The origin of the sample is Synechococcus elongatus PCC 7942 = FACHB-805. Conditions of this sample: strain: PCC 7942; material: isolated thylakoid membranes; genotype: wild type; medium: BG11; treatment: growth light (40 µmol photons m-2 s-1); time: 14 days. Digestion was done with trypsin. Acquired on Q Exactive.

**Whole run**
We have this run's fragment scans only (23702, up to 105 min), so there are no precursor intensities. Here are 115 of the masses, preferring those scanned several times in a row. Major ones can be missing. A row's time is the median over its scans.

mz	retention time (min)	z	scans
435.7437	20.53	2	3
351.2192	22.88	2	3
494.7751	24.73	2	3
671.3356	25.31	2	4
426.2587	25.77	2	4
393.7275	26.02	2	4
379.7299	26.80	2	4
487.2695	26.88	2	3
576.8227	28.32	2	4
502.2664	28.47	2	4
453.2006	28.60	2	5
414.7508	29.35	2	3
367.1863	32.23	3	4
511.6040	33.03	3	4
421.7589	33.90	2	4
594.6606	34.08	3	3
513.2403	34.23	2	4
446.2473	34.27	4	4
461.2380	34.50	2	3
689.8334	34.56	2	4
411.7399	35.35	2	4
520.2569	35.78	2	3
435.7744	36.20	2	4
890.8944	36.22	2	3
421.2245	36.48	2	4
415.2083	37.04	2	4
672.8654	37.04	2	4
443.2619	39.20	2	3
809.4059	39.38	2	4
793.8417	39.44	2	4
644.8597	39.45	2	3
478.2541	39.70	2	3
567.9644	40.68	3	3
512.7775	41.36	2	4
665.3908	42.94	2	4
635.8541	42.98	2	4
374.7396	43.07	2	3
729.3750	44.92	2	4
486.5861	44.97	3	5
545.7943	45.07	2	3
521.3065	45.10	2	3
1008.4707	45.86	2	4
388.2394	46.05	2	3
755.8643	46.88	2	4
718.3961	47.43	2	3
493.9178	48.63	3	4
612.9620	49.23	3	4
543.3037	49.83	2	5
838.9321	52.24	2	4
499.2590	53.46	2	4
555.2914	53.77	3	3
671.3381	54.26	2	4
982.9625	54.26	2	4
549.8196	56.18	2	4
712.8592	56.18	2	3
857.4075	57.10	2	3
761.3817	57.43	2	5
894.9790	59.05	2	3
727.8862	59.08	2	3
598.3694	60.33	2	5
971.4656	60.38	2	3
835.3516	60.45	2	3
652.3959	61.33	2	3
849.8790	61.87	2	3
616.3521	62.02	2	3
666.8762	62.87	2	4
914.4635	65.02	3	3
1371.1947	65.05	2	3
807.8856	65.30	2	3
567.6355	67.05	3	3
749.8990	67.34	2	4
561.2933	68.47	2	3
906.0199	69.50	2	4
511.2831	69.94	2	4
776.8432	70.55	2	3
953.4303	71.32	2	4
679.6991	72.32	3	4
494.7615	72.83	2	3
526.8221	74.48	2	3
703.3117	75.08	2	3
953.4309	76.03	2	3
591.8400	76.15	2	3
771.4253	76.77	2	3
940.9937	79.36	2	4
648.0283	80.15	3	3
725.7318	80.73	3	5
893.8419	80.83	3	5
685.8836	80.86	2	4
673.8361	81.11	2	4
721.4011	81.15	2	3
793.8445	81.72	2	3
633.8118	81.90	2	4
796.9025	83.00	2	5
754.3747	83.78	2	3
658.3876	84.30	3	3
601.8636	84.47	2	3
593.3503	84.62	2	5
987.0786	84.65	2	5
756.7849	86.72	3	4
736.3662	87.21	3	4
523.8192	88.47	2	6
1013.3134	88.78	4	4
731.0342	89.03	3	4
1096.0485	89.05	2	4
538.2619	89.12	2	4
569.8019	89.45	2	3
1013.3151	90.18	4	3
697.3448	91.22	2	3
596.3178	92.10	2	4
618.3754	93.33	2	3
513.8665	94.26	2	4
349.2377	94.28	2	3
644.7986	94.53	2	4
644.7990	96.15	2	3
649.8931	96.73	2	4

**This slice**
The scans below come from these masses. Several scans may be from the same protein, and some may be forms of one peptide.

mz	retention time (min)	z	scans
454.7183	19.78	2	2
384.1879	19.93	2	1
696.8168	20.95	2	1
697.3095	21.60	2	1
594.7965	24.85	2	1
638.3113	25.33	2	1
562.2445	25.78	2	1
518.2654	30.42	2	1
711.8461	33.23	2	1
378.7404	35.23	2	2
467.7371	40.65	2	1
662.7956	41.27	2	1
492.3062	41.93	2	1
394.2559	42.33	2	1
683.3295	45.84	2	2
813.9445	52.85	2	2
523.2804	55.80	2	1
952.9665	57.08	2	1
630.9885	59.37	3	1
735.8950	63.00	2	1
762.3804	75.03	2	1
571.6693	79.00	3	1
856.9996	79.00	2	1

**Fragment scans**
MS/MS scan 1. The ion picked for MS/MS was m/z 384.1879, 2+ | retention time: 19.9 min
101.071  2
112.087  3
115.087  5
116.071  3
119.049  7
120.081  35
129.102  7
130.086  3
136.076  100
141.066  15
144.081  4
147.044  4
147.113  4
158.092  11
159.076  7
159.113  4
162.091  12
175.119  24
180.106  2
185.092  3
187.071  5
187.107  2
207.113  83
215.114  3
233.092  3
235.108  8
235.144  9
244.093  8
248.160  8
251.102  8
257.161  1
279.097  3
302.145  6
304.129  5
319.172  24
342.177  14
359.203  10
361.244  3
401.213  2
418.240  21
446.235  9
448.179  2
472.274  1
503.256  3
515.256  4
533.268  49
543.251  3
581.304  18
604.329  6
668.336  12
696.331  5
Possible sequences:
1) SFSSPSR [0.90]
From: DUF1517 domain-containing protein (Synpcc7942_1059, Q31PD0)
Labelled peaks: [(112.09, "immonium R-NH3"), (120.08, "immonium F"), (158.09, "y1-NH3"), (175.12, "y1"), (185.09, "internal SP"), (207.11, "a2"), (235.11, "b2"), (304.13, "b3-H2O"), (342.18, "y3-NH3"), (359.20, "y3"), (446.24, "y4"), (515.26, "y5-H2O"), (533.27, "y5")]

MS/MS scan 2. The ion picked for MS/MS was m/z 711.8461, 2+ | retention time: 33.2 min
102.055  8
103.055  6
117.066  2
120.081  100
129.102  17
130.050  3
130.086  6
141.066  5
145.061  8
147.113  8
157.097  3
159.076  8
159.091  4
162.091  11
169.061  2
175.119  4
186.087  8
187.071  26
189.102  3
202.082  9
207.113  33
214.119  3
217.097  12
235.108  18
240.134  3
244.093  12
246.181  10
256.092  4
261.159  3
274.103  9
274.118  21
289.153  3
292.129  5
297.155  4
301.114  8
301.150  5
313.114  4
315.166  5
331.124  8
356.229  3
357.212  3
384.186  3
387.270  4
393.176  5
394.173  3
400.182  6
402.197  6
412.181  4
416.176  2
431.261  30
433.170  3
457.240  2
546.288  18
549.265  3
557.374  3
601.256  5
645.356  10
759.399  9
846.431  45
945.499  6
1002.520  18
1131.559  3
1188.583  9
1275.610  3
Possible sequences:
1) FSGEGVSNVDGQVK [0.99]
From: DUF1517 domain-containing protein (Synpcc7942_1059, Q31PD0)
Labelled peaks: [(102.06, "immonium E"), (117.07, "internal SG-CO"), (120.08, "immonium F"), (129.10, "y1-H2O"), (130.09, "y1-NH3"), (145.06, "internal SG"), (147.11, "y1"), (157.10, "internal GV"), (159.08, "internal GE-CO"), (169.06, "internal GE-H2O"), (186.09, "internal GQ"), (187.07, "internal GE"), (202.08, "internal SN"), (207.11, "a2"), (214.12, "internal NV"), (217.10, "b2-H2O"), (235.11, "b2"), (244.09, "internal GEG"), (246.18, "y2"), (256.09, "internal SGE-H2O"), (274.10, "internal SGE"), (274.12, "b3-H2O"), (292.13, "b3"), (301.11, "internal DGQ"), (301.15, "internal VSN"), (331.12, "internal SGEG"), (356.23, "y3-H2O"), (357.21, "y3-NH3"), (400.18, "internal VDGQ"), (416.18, "internal SNVD"), (431.26, "y4"), (546.29, "y5"), (645.36, "y6"), (759.40, "y7"), (846.43, "y8"), (945.50, "y9"), (1002.52, "y10"), (1131.56, "y11"), (1188.58, "y12"), (1275.61, "y13")]

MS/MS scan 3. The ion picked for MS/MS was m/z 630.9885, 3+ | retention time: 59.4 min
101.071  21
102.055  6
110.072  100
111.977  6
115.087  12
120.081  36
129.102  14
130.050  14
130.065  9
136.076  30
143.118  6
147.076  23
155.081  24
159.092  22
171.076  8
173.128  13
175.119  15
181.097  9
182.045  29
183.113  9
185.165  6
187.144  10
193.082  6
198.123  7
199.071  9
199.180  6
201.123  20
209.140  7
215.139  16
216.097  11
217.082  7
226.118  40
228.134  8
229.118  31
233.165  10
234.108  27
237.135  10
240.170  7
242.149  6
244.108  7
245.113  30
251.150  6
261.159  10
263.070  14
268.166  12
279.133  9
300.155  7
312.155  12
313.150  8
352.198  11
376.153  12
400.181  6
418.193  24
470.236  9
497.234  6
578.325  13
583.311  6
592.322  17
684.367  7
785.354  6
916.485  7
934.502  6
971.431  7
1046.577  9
Possible sequences: unknown

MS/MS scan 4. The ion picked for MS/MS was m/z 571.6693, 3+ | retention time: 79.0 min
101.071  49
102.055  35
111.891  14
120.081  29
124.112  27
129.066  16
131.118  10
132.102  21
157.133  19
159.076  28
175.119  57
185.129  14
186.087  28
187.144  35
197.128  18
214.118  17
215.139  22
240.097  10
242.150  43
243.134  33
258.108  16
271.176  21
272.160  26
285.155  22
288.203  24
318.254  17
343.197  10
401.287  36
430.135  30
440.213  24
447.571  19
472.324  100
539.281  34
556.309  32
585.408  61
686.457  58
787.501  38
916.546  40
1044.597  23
Possible sequences:
1) TGLANVLQETTLALLR [0.99]
From: DUF1517 domain-containing protein (Synpcc7942_1059, Q31PD0)
Labelled peaks: [(101.07, "immonium Q"), (102.06, "immonium E"), (157.13, "internal LA-CO"), (159.08, "b2"), (175.12, "y1"), (185.13, "internal LA"), (186.09, "internal AN"), (187.14, "internal TL-CO"), (197.13, "internal TL-H2O"), (214.12, "internal NV"), (215.14, "internal TL"), (240.10, "internal QE-H2O"), (242.15, "internal LQ"), (258.11, "internal QE"), (271.18, "y2-NH3"), (272.16, "b3"), (285.16, "internal ANV"), (288.20, "y2"), (343.20, "b4"), (401.29, "y3"), (440.21, "b5-NH3"), (472.32, "y4"), (539.28, "b6-NH3"), (556.31, "b6"), (585.41, "y5"), (686.46, "y6"), (787.50, "y7"), (916.55, "y8"), (1044.60, "y9")]

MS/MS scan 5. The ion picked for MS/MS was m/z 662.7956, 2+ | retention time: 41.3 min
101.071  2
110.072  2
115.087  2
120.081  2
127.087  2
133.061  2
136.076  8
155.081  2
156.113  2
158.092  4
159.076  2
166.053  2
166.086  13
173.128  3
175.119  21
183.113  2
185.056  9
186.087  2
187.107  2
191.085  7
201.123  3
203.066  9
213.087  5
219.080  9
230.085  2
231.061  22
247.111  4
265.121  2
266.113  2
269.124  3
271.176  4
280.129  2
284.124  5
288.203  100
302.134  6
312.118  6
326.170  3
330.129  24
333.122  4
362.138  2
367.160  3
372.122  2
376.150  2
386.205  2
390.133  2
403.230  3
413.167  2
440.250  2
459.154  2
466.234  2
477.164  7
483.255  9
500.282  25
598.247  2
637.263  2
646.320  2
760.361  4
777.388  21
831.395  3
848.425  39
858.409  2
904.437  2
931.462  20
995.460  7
Possible sequences:
1) DDVM(+15.99)ANYPDLR [0.99]
From: DUF1517 domain-containing protein (Synpcc7942_1059, Q31PD0)
Labelled peaks: [(136.08, "immonium Y"), (158.09, "y1-NH3"), (175.12, "y1"), (186.09, "internal AN"), (191.09, "internal M(+15.99)A-CO"), (203.07, "a2"), (213.09, "internal PD"), (219.08, "internal M(+15.99)A"), (231.06, "b2"), (247.11, "internal VM(+15.99)"), (271.18, "y2-NH3"), (288.20, "y2"), (302.13, "a3"), (312.12, "b3-H2O"), (326.17, "internal PDL"), (330.13, "b3"), (333.12, "internal M(+15.99)AN"), (362.14, "internal DVM(+15.99)"), (376.15, "internal YPD"), (386.21, "y3-NH3"), (403.23, "y3"), (413.17, "b4-CH4SO"), (459.15, "b4-H2O"), (477.16, "b4"), (483.26, "y4-NH3"), (500.28, "y4"), (598.25, "b6-CH4SO"), (646.32, "y5-NH3"), (760.36, "y6-NH3"), (777.39, "y6"), (831.40, "y7-NH3"), (848.43, "y7"), (931.46, "y8-CH4SO"), (995.46, "y8")]

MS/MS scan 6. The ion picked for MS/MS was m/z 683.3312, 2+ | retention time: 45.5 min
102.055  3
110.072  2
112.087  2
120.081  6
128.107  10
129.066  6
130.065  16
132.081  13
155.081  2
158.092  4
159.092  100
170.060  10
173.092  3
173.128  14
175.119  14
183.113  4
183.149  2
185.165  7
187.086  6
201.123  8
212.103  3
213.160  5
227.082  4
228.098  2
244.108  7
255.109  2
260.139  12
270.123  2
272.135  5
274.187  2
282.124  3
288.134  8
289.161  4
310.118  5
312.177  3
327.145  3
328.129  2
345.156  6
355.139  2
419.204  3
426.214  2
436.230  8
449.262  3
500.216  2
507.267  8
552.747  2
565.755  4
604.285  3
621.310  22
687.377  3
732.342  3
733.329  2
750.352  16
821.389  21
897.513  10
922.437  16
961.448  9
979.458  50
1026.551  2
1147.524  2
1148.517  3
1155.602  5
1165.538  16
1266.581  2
Possible sequences:
1) VTWGTAENAFNR [0.99]
From: DUF1517 domain-containing protein (Synpcc7942_1059, Q31PD0)
Labelled peaks: [(102.06, "immonium E"), (112.09, "immonium R-NH3"), (120.08, "immonium F"), (155.08, "internal TA-H2O"), (158.09, "y1-NH3"), (159.09, "immonium W"), (173.09, "internal TA"), (173.13, "a2"), (175.12, "y1"), (183.11, "b2-H2O"), (201.12, "b2"), (244.11, "internal WG"), (260.14, "internal TW-CO"), (270.12, "internal TW-H2O"), (272.14, "y2-NH3"), (288.13, "internal TW"), (289.16, "y2"), (327.15, "internal TWG-H2O"), (345.16, "internal TWG"), (419.20, "y3-NH3"), (426.21, "b4-H2O"), (436.23, "y3"), (507.27, "y4"), (604.29, "y5-NH3"), (621.31, "y5"), (732.34, "y6-H2O"), (733.33, "y6-NH3"), (750.35, "y6"), (821.39, "y7"), (922.44, "y8"), (961.45, "y9-H2O"), (979.46, "y9"), (1147.52, "y10-H2O"), (1148.52, "y10-NH3"), (1165.54, "y10"), (1266.58, "y11")]

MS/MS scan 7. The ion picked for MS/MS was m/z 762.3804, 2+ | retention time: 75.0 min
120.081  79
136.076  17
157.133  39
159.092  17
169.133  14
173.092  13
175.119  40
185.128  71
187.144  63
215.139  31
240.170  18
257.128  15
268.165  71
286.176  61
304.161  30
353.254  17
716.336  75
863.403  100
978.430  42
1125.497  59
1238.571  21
Possible sequences: not identified

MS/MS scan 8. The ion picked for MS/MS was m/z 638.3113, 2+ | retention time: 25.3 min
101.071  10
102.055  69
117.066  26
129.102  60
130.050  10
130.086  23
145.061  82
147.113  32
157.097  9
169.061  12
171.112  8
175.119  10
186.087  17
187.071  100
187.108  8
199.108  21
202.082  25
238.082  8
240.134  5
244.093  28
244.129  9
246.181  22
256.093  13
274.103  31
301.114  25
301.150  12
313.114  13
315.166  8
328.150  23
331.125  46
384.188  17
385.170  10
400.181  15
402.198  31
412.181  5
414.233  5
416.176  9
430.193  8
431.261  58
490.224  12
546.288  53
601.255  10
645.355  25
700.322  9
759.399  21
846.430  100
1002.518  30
Relative to scan 2, this peptide measures about 147.07 Da lighter. Recurring here: scan 2's y1, y2, y4, y5, y6, y7, y8 and y10. Shifted by that mass: that scan's b3 to 145.06 (b2 here).
Possible sequences:
1) SGEGVSNVDGQVK [0.99]
From: DUF1517 domain-containing protein (Synpcc7942_1059, Q31PD0)
Labelled peaks: [(101.07, "immonium Q"), (102.06, "immonium E"), (117.07, "a2"), (129.10, "y1-H2O"), (130.09, "y1-NH3"), (145.06, "b2"), (147.11, "y1"), (157.10, "internal GV"), (169.06, "internal GE-H2O"), (186.09, "internal GQ"), (187.07, "internal GE"), (187.11, "internal VS"), (202.08, "internal SN"), (244.09, "internal GEG"), (244.13, "internal GVS"), (246.18, "y2"), (256.09, "b3-H2O"), (274.10, "b3"), (301.11, "internal DGQ"), (301.15, "internal VSN"), (313.11, "b4-H2O"), (331.13, "b4"), (400.18, "internal VDGQ"), (402.20, "a5"), (412.18, "b5-H2O"), (414.23, "y4-NH3"), (416.18, "internal SNVD"), (430.19, "b5"), (431.26, "y4"), (546.29, "y5"), (645.36, "y6"), (759.40, "y7"), (846.43, "y8"), (1002.52, "y10")]

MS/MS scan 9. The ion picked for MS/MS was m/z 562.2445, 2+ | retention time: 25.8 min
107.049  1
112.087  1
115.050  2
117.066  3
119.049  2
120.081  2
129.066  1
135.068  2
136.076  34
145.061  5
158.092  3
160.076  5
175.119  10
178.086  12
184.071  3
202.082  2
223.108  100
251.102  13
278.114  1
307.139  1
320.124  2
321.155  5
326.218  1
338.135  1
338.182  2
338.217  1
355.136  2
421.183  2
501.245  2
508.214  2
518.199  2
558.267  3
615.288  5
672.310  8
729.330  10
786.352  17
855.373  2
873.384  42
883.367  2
Possible sequences:
1) SYSGGGGGYYR [0.99]
From: DUF1517 domain-containing protein (Synpcc7942_1059, Q31PD0)
Labelled peaks: [(112.09, "immonium R-NH3"), (115.05, "internal GG"), (117.07, "internal SG-CO"), (136.08, "immonium Y"), (145.06, "internal SG"), (158.09, "y1-NH3"), (175.12, "y1"), (184.07, "internal SGG-H2O"), (202.08, "internal SGG"), (223.11, "a2"), (251.10, "b2"), (278.11, "internal GGY"), (320.12, "b3-H2O"), (321.16, "y2-NH3"), (338.14, "b3"), (338.18, "y2"), (501.25, "y3"), (558.27, "y4"), (615.29, "y5"), (672.31, "y6"), (729.33, "y7"), (786.35, "y8"), (855.37, "y9-H2O"), (873.38, "y9")]

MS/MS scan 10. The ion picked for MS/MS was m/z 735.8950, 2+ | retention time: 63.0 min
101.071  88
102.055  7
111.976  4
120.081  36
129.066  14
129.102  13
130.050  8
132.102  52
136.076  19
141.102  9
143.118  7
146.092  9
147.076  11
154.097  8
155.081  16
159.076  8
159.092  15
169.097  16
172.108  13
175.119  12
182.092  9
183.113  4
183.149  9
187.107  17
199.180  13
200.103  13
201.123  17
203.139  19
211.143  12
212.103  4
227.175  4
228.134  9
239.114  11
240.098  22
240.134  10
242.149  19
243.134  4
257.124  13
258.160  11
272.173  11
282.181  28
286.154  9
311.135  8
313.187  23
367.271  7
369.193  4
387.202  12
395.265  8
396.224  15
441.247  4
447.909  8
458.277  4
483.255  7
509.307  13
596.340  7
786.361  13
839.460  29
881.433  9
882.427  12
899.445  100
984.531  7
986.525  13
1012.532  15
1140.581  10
Possible sequences:
1) LPALNSTSDLQQAL [0.99]
From: DUF1517 domain-containing protein (Synpcc7942_1059, Q31PD0)
Labelled peaks: [(101.07, "immonium Q"), (132.10, "y1"), (183.15, "a2"), (203.14, "y2"), (211.14, "b2"), (282.18, "b3"), (313.19, "y3-H2O"), (367.27, "a4"), (395.27, "b4"), (396.22, "internal PALN"), (441.25, "y4-H2O"), (483.26, "internal PALNS"), (509.31, "b5"), (596.34, "b6"), (881.43, "b9-H2O"), (882.43, "b9-NH3"), (899.45, "b9"), (984.53, "a10"), (1012.53, "b10"), (1140.58, "b11")]

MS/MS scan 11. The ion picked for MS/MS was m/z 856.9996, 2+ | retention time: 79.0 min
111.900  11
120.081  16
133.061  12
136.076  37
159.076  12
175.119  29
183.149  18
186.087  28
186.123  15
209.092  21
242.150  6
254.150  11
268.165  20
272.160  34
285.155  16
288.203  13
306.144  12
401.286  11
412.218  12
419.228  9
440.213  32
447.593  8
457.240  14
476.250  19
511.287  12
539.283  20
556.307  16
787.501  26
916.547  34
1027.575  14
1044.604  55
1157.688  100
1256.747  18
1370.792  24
The same neutral mass as scan 4, at another charge and at about the same time. Recurring here: that scan's b3, b6, y1, y2, y3, y7, y8 and y9.
Possible sequences:
1) TGLANVLQETTLALLR [0.99]
From: DUF1517 domain-containing protein (Synpcc7942_1059, Q31PD0)
Labelled peaks: [(159.08, "b2"), (175.12, "y1"), (186.09, "internal AN"), (242.15, "internal LQ"), (254.15, "b3-H2O"), (272.16, "b3"), (285.16, "internal ANV"), (288.20, "y2"), (401.29, "y3"), (440.21, "b5-NH3"), (457.24, "b5"), (539.28, "b6-NH3"), (556.31, "b6"), (787.50, "y7"), (916.55, "y8"), (1027.58, "y9-NH3"), (1044.60, "y9"), (1157.69, "y10"), (1256.75, "y11"), (1370.79, "y12")]

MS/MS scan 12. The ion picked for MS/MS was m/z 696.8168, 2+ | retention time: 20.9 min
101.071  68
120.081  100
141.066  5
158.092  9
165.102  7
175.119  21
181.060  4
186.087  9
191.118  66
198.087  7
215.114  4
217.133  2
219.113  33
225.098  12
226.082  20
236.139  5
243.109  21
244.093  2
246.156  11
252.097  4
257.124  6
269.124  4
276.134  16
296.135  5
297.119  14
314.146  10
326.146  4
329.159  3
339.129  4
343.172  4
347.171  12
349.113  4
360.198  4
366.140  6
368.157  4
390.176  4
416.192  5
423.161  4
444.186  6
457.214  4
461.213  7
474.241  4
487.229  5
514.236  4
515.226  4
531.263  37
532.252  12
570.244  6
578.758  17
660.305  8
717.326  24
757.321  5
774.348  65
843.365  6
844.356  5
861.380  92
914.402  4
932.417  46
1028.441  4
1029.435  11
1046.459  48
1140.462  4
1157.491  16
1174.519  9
Possible sequences:
1) AFQNASGGEGNNAR [0.99]
From: DUF1517 domain-containing protein (Synpcc7942_1059, Q31PD0)
Labelled peaks: [(101.07, "immonium Q"), (120.08, "immonium F"), (158.09, "y1-NH3"), (175.12, "y1"), (186.09, "internal NA"), (191.12, "a2"), (215.11, "internal QN-CO"), (219.11, "b2"), (226.08, "internal GGE-H2O"), (243.11, "internal QN"), (244.09, "internal GGE"), (246.16, "y2"), (276.13, "internal FQ"), (314.15, "internal QNA"), (329.16, "b3-H2O"), (343.17, "y3-NH3"), (347.17, "b3"), (360.20, "y3"), (390.18, "internal FQN"), (444.19, "b4-NH3"), (457.21, "y4-NH3"), (461.21, "b4"), (474.24, "y4"), (514.24, "b5-H2O"), (515.23, "b5-NH3"), (531.26, "y5"), (532.25, "b5"), (578.76, "y12-H2O++"), (660.31, "y6"), (717.33, "y7"), (757.32, "y8-NH3"), (774.35, "y8"), (843.37, "y9-H2O"), (844.36, "b9-H2O"), (861.38, "y9"), (914.40, "y10-H2O"), (932.42, "y10"), (1028.44, "y11-H2O"), (1029.44, "y11-NH3"), (1046.46, "y11"), (1157.49, "y12-NH3"), (1174.52, "y12")]

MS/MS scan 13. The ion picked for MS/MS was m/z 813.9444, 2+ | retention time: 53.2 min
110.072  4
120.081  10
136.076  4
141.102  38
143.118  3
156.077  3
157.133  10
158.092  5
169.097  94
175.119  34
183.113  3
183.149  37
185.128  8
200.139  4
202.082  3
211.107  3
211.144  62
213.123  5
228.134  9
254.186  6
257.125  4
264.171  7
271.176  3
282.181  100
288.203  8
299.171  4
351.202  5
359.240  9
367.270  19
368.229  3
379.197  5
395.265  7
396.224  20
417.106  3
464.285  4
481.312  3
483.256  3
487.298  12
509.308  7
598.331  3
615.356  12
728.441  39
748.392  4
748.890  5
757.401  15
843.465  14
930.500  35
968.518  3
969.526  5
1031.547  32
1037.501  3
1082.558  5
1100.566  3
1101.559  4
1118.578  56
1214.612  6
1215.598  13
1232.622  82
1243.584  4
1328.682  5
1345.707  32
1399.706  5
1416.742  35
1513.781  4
Against scan 10, the neutral mass is about 156.10 Da heavier. The peaks in common include that scan's b2, b3, b4 and b5. Shifted by that mass: that scan's y1 to 288.20 (y2 here), y2 to 359.24 (y3 here).
Possible sequences:
1) LPALNSTSDLQQALR [0.99]
From: DUF1517 domain-containing protein (Synpcc7942_1059, Q31PD0)
Labelled peaks: [(141.10, "internal PA-CO"), (157.13, "internal AL-CO"), (158.09, "y1-NH3"), (169.10, "internal PA"), (175.12, "y1"), (183.15, "a2"), (185.13, "internal AL"), (200.14, "internal LN-CO"), (202.08, "internal NS"), (211.14, "b2"), (228.13, "internal LN"), (254.19, "a3"), (257.13, "internal QQ"), (264.17, "b3-H2O"), (271.18, "y2-NH3"), (282.18, "b3"), (288.20, "y2"), (299.17, "internal ALN"), (359.24, "y3"), (367.27, "a4"), (395.27, "b4"), (396.22, "internal PALN"), (481.31, "a5"), (483.26, "internal PALNS"), (487.30, "y4"), (509.31, "b5"), (598.33, "y5-NH3"), (615.36, "y5"), (728.44, "y6"), (748.39, "y14-H2O++"), (748.89, "y14-NH3++"), (757.40, "y14++"), (843.47, "y7"), (930.50, "y8"), (1031.55, "y9"), (1100.57, "y10-H2O"), (1101.56, "y10-NH3"), (1118.58, "y10"), (1214.61, "y11-H2O"), (1215.60, "y11-NH3"), (1232.62, "y11"), (1328.68, "y12-NH3"), (1345.71, "y12"), (1399.71, "y13-NH3"), (1416.74, "y13")]

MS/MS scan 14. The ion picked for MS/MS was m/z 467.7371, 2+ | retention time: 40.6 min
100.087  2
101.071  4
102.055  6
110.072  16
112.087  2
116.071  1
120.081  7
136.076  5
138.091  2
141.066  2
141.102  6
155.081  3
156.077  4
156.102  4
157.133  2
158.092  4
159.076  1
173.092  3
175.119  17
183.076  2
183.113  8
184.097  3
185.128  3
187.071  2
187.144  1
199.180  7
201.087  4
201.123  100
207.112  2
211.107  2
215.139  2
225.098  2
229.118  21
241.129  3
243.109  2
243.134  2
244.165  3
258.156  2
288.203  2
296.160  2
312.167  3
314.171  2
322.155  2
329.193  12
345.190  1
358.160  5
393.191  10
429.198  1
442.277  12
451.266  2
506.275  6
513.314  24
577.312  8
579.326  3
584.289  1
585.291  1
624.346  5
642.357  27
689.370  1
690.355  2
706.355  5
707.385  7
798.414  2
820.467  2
Possible sequences:
1) DLEALAM(+15.99)R [0.99]
From: DUF1517 domain-containing protein (Synpcc7942_1059, Q31PD0)
Labelled peaks: [(102.06, "immonium E"), (112.09, "immonium R-NH3"), (157.13, "internal AL-CO"), (158.09, "y1-NH3"), (173.09, "internal EA-CO"), (175.12, "y1"), (183.08, "internal EA-H2O"), (185.13, "internal AL"), (201.09, "internal EA"), (201.12, "a2"), (211.11, "b2-H2O"), (215.14, "internal LE-CO"), (229.12, "b2"), (243.13, "internal LE"), (258.16, "y2-CH4SO"), (296.16, "internal LEA-H2O"), (314.17, "internal LEA"), (322.16, "y2"), (329.19, "y3-CH4SO"), (358.16, "b3"), (393.19, "y3"), (429.20, "b4"), (442.28, "y4-CH4SO"), (506.28, "y4"), (513.31, "y5-CH4SO"), (577.31, "y5"), (642.36, "y6-CH4SO"), (706.36, "y6")]

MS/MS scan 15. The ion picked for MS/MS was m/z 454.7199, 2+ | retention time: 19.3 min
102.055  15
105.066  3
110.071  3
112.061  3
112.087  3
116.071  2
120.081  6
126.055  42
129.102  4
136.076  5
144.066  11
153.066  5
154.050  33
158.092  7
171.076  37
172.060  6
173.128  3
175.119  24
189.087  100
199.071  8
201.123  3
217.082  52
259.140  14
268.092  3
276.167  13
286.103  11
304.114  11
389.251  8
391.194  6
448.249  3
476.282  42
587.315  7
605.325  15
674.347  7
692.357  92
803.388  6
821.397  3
Possible sequences:
1) SESESLTR [0.99]
From: DUF1517 domain-containing protein (Synpcc7942_1059, Q31PD0)
Labelled peaks: [(102.06, "immonium E"), (112.09, "immonium R-NH3"), (158.09, "y1-NH3"), (173.13, "internal SL-CO"), (175.12, "y1"), (189.09, "a2"), (199.07, "b2-H2O"), (201.12, "internal SL"), (217.08, "b2"), (259.14, "y2-NH3"), (276.17, "y2"), (286.10, "b3-H2O"), (304.11, "b3"), (389.25, "y3"), (476.28, "y4"), (587.32, "y5-H2O"), (605.33, "y5"), (674.35, "y6-H2O"), (692.36, "y6"), (803.39, "y7-H2O"), (821.40, "y7")]

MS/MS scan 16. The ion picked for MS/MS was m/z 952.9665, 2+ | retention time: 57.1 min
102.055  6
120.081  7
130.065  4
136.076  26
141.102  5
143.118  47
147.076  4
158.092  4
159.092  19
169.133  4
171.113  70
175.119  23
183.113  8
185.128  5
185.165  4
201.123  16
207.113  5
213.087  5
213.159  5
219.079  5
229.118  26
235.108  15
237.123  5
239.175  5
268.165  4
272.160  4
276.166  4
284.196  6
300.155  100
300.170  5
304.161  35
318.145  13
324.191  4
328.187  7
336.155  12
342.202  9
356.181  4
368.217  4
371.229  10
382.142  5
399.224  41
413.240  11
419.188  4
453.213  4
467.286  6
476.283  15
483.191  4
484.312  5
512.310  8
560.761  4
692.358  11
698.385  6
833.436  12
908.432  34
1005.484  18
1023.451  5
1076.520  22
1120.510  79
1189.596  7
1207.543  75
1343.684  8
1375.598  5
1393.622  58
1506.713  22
Compared with scan 15, this peptide measures about 996.49 Da heavier. Shared peaks include that scan's y1, y2, y4 and y6.
Possible sequences:
1) AVEVLWSPDSESESLTR [0.99]
From: DUF1517 domain-containing protein (Synpcc7942_1059, Q31PD0)
Labelled peaks: [(102.06, "immonium E"), (143.12, "a2"), (158.09, "y1-NH3"), (159.09, "immonium W"), (171.11, "b2"), (175.12, "y1"), (183.11, "internal SL-H2O"), (185.17, "internal VL-CO"), (201.12, "internal SL"), (213.09, "internal PD"), (213.16, "internal VL"), (229.12, "internal VE"), (272.16, "a3"), (276.17, "y2"), (300.16, "b3"), (300.17, "internal LW"), (324.19, "internal EVL-H2O"), (328.19, "internal VEV"), (342.20, "internal EVL"), (371.23, "a4"), (399.22, "b4"), (476.28, "y4"), (484.31, "a5"), (512.31, "b5"), (560.76, "y10++"), (692.36, "y6"), (698.39, "b6"), (908.43, "y8"), (1023.45, "y9"), (1120.51, "y10"), (1207.54, "y11"), (1393.62, "y12"), (1506.71, "y13")]

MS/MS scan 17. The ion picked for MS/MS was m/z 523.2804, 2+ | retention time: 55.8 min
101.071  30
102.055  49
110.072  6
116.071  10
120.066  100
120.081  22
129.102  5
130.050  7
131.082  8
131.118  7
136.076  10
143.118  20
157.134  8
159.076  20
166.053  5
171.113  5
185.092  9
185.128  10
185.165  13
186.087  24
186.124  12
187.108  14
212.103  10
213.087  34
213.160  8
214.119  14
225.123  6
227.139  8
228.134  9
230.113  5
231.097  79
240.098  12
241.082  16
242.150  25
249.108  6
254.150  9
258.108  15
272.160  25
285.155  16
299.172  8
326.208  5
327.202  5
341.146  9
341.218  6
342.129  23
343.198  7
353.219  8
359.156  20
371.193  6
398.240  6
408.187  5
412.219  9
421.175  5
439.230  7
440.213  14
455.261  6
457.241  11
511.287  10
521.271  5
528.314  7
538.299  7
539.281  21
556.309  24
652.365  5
Compared with scan 11, the neutral mass is about 667.44 Da lighter. Recurring here: that scan's b2, b3, b5 and b6. Shifted by that mass: that scan's y7 to 120.07 (y1 here), y8 to 249.11 (y2 here).
Possible sequences:
1) TGLANVLQET [0.99]
From: DUF1517 domain-containing protein (Synpcc7942_1059, Q31PD0)
Labelled peaks: [(101.07, "immonium Q"), (102.06, "y1-H2O"), (120.07, "y1"), (131.08, "a2"), (143.12, "internal GL-CO"), (157.13, "internal LA-CO"), (159.08, "b2"), (171.11, "internal GL"), (185.13, "internal LA"), (185.17, "internal VL-CO"), (186.09, "internal AN"), (186.12, "internal NV-CO"), (213.16, "internal VL"), (214.12, "internal NV"), (230.11, "internal QE-CO"), (231.10, "y2-H2O"), (240.10, "internal QE-H2O"), (242.15, "internal LQ"), (249.11, "y2"), (254.15, "b3-H2O"), (258.11, "internal QE"), (272.16, "b3"), (285.16, "internal ANV"), (299.17, "internal LAN"), (327.20, "internal NVL"), (341.22, "internal VLQ"), (343.20, "b4"), (359.16, "y3-H2O"), (371.19, "internal LQE"), (398.24, "internal LANV"), (439.23, "b5-H2O"), (440.21, "b5-NH3"), (455.26, "internal NVLQ"), (457.24, "b5"), (528.31, "a6"), (538.30, "b6-H2O"), (539.28, "b6-NH3"), (556.31, "b6"), (652.37, "b7-NH3")]

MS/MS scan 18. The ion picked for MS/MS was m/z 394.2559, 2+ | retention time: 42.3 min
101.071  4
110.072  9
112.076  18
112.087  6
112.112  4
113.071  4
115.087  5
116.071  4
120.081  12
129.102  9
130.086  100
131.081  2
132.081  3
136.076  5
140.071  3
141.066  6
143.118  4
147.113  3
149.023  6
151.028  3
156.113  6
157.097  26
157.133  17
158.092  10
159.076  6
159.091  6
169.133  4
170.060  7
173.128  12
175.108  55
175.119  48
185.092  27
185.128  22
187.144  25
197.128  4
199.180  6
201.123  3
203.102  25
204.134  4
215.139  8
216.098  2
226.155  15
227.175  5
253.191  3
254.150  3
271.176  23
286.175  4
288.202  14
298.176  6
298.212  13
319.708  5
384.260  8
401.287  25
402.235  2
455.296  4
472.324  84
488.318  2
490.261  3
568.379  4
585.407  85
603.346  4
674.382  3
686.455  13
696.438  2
Relative to scan 11, this peptide measures about 925.49 Da lighter. The peaks in common include scan 11's y1, y2 and y3.
Possible sequences:
1) TTLALLR [0.99]
From: DUF1517 domain-containing protein (Synpcc7942_1059, Q31PD0)
Labelled peaks: [(112.09, "immonium R-NH3"), (157.13, "internal LA-CO"), (158.09, "y1-NH3"), (175.11, "a2"), (175.12, "y1"), (185.09, "b2-H2O"), (185.13, "internal LA"), (187.14, "internal TL-CO"), (197.13, "internal TL-H2O"), (199.18, "internal LL-CO"), (203.10, "b2"), (215.14, "internal TL"), (227.18, "internal LL"), (271.18, "y2-NH3"), (286.18, "internal TLA"), (288.20, "y2"), (298.18, "b3-H2O"), (298.21, "internal LAL"), (384.26, "y3-NH3"), (401.29, "y3"), (455.30, "y4-NH3"), (472.32, "y4"), (568.38, "y5-NH3"), (585.41, "y5"), (686.46, "y6")]

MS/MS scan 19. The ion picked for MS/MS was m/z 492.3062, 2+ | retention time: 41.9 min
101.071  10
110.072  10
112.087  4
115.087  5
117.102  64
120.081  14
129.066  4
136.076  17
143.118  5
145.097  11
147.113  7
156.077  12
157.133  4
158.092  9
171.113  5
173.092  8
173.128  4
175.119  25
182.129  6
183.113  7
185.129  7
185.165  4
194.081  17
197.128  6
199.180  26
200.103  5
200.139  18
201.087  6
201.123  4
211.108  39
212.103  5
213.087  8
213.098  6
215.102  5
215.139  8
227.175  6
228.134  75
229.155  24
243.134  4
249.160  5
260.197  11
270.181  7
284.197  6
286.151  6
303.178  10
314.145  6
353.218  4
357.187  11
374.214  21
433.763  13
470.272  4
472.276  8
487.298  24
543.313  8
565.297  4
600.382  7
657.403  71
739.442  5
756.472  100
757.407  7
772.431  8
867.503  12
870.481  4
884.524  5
Possible sequences:
1) VQVGLLAGAR [0.99]
From: DUF1517 domain-containing protein (Synpcc7942_1059, Q31PD0)
Labelled peaks: [(101.07, "immonium Q"), (112.09, "immonium R-NH3"), (129.07, "internal AG"), (143.12, "internal GL-CO"), (157.13, "internal LA-CO"), (158.09, "y1-NH3"), (171.11, "internal GL"), (175.12, "y1"), (185.13, "internal LA"), (199.18, "internal LL-CO"), (200.10, "internal AGA"), (200.14, "a2"), (211.11, "b2-NH3"), (227.18, "internal LL"), (228.13, "b2"), (270.18, "internal VGL"), (284.20, "internal GLL"), (286.15, "y3-NH3"), (303.18, "y3"), (357.19, "y4-NH3"), (374.21, "y4"), (470.27, "y5-NH3"), (487.30, "y5"), (600.38, "y6"), (657.40, "y7"), (739.44, "y8-NH3"), (756.47, "y8"), (867.50, "y9-NH3"), (884.52, "y9")]

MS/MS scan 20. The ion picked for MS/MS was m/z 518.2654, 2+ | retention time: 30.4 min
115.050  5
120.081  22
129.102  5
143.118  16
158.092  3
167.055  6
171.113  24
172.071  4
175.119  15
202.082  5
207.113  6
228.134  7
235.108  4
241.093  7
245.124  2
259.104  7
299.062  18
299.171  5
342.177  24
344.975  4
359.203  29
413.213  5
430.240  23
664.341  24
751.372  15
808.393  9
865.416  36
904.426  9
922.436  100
Possible sequences:
1) IGGGSFSAPSR [0.99]
From: DUF1517 domain-containing protein (Synpcc7942_1059, Q31PD0)
Labelled peaks: [(115.05, "internal GG"), (120.08, "immonium F"), (143.12, "a2"), (158.09, "y1-NH3"), (171.11, "b2"), (172.07, "internal GGG"), (175.12, "y1"), (202.08, "internal GGS"), (207.11, "internal SF-CO"), (228.13, "b3"), (235.11, "internal SF"), (245.12, "y2-NH3"), (259.10, "internal GGGS"), (342.18, "y3-NH3"), (359.20, "y3"), (413.21, "y4-NH3"), (430.24, "y4"), (664.34, "y6"), (751.37, "y7"), (808.39, "y8"), (865.42, "y9"), (904.43, "y10-H2O"), (922.44, "y10")]

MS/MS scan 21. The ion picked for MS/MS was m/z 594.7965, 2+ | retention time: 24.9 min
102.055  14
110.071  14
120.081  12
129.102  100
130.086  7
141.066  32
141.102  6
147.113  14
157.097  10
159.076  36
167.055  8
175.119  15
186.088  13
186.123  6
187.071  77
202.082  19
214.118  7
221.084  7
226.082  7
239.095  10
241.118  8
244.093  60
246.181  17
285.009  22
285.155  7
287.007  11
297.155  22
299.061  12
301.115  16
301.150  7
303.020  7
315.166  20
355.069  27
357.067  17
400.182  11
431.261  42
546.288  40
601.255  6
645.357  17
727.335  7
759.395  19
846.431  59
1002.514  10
Compared with scan 8, this peptide measures about 87.03 Da lighter. Recurring here: scan 8's y1, y2, y4, y5, y6, y7, y8 and y10. Moved by the same mass: scan 8's b3 to 187.07 (b2 here), b4 to 244.09 (b3 here).
Possible sequences:
1) GEGVSNVDGQVK [0.99]
From: DUF1517 domain-containing protein (Synpcc7942_1059, Q31PD0)
Labelled peaks: [(102.06, "immonium E"), (129.10, "y1-H2O"), (130.09, "y1-NH3"), (147.11, "y1"), (157.10, "internal GV"), (159.08, "a2"), (186.09, "internal GQ"), (186.12, "internal NV-CO"), (187.07, "b2"), (202.08, "internal SN"), (214.12, "internal NV"), (226.08, "b3-H2O"), (244.09, "b3"), (246.18, "y2"), (285.16, "internal GQV"), (301.12, "internal DGQ"), (301.15, "internal VSN"), (400.18, "internal VDGQ"), (431.26, "y4"), (546.29, "y5"), (645.36, "y6"), (759.40, "y7"), (846.43, "y8"), (1002.51, "y10")]

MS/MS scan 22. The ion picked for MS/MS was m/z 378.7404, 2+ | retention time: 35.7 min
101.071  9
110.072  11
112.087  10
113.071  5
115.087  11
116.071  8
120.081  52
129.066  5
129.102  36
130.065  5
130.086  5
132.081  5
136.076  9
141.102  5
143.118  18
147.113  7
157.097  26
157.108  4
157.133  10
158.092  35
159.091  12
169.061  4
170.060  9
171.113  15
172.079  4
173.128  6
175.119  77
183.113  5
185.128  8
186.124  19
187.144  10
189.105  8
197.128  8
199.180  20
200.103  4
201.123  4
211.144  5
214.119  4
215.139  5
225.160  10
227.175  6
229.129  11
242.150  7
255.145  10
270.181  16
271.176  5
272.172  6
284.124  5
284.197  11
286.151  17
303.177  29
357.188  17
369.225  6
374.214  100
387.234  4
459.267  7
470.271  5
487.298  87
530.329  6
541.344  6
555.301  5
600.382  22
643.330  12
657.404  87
Against scan 19, this peptide measures about 227.13 Da lighter. Recurring here: that scan's y1, y3, y4, y5, y6 and y7.
Possible sequences:
1) VGLLAGAR [0.99]
From: DUF1517 domain-containing protein (Synpcc7942_1059, Q31PD0)
Labelled peaks: [(101.07, "internal AG-CO"), (112.09, "immonium R-NH3"), (129.07, "internal AG"), (129.10, "a2"), (143.12, "internal GL-CO"), (157.10, "b2"), (157.11, "y1-H2O"), (157.13, "internal LA-CO"), (158.09, "y1-NH3"), (171.11, "internal GL"), (175.12, "y1"), (185.13, "internal LA"), (199.18, "internal LL-CO"), (200.10, "internal AGA"), (227.18, "internal LL"), (229.13, "y2-NH3"), (242.15, "internal LAG"), (270.18, "b3"), (284.20, "internal GLL"), (286.15, "y3-NH3"), (303.18, "y3"), (357.19, "y4-NH3"), (374.21, "y4"), (470.27, "y5-NH3"), (487.30, "y5"), (600.38, "y6"), (657.40, "y7")]

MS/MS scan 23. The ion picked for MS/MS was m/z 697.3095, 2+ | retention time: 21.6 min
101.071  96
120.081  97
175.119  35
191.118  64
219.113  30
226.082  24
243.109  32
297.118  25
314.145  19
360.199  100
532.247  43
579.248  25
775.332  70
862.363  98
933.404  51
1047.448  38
Against scan 12, this peptide measures about 0.99 Da heavier. The peaks in common include scan 12's b2, b5, y1 and y3. Moved by the same mass: that scan's y8 to 775.33, y10 to 933.40, y11 to 1047.45.
Possible sequences:
1) AFQNASGGEGN(+0.98)NAR [0.95]
From: DUF1517 domain-containing protein (Synpcc7942_1059, Q31PD0)
Labelled peaks: [(101.07, "immonium Q"), (120.08, "immonium F"), (175.12, "y1"), (191.12, "a2"), (219.11, "b2"), (243.11, "internal QN"), (314.15, "internal QNA"), (360.20, "y3"), (532.25, "b5"), (579.25, "y12-H2O++"), (775.33, "y8"), (862.36, "b9"), (933.40, "y10"), (1047.45, "y11")]

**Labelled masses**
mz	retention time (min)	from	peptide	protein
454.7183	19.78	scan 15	SESESLTR	DUF1517 domain-containing protein (Q31PD0)
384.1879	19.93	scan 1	SFSSPSR	DUF1517 domain-containing protein (Q31PD0)
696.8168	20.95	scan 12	AFQNASGGEGNNAR	DUF1517 domain-containing protein (Q31PD0)
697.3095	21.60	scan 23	AFQNASGGEGN(+0.98)NAR	DUF1517 domain-containing protein (Q31PD0)
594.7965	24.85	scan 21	GEGVSNVDGQVK	DUF1517 domain-containing protein (Q31PD0)
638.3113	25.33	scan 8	SGEGVSNVDGQVK	DUF1517 domain-containing protein (Q31PD0)
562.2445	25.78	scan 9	SYSGGGGGYYR	DUF1517 domain-containing protein (Q31PD0)
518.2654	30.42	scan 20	IGGGSFSAPSR	DUF1517 domain-containing protein (Q31PD0)
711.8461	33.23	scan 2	FSGEGVSNVDGQVK	DUF1517 domain-containing protein (Q31PD0)
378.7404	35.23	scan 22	VGLLAGAR	DUF1517 domain-containing protein (Q31PD0)
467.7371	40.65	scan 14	DLEALAM(+15.99)R	DUF1517 domain-containing protein (Q31PD0)
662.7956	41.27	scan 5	DDVM(+15.99)ANYPDLR	DUF1517 domain-containing protein (Q31PD0)
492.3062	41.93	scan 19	VQVGLLAGAR	DUF1517 domain-containing protein (Q31PD0)
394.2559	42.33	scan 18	TTLALLR	DUF1517 domain-containing protein (Q31PD0)
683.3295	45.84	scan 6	VTWGTAENAFNR	DUF1517 domain-containing protein (Q31PD0)
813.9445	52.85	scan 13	LPALNSTSDLQQALR	DUF1517 domain-containing protein (Q31PD0)
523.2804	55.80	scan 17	TGLANVLQET	DUF1517 domain-containing protein (Q31PD0)
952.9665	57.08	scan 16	AVEVLWSPDSESESLTR	DUF1517 domain-containing protein (Q31PD0)
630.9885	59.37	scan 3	no label	-
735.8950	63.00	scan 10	LPALNSTSDLQQAL	DUF1517 domain-containing protein (Q31PD0)
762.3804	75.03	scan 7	no label	-
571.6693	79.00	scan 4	TGLANVLQETTLALLR	DUF1517 domain-containing protein (Q31PD0)
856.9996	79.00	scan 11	TGLANVLQETTLALLR	DUF1517 domain-containing protein (Q31PD0)

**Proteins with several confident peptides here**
- Scans 1, 2, 4, 5, 6, 8, 9, 10, 11, 12, 13, 14, 15, 16, 17, 18, 19, 20, 21, 22 and 23: 19 peptides of DUF1517 domain-containing protein (Synpcc7942_1059, Q31PD0). These scans cover residues 38-66, 103-116, 130-139, 144-151, 158-173, 188-199, 208-221, 255-269 and 281-308 of its 310 residues.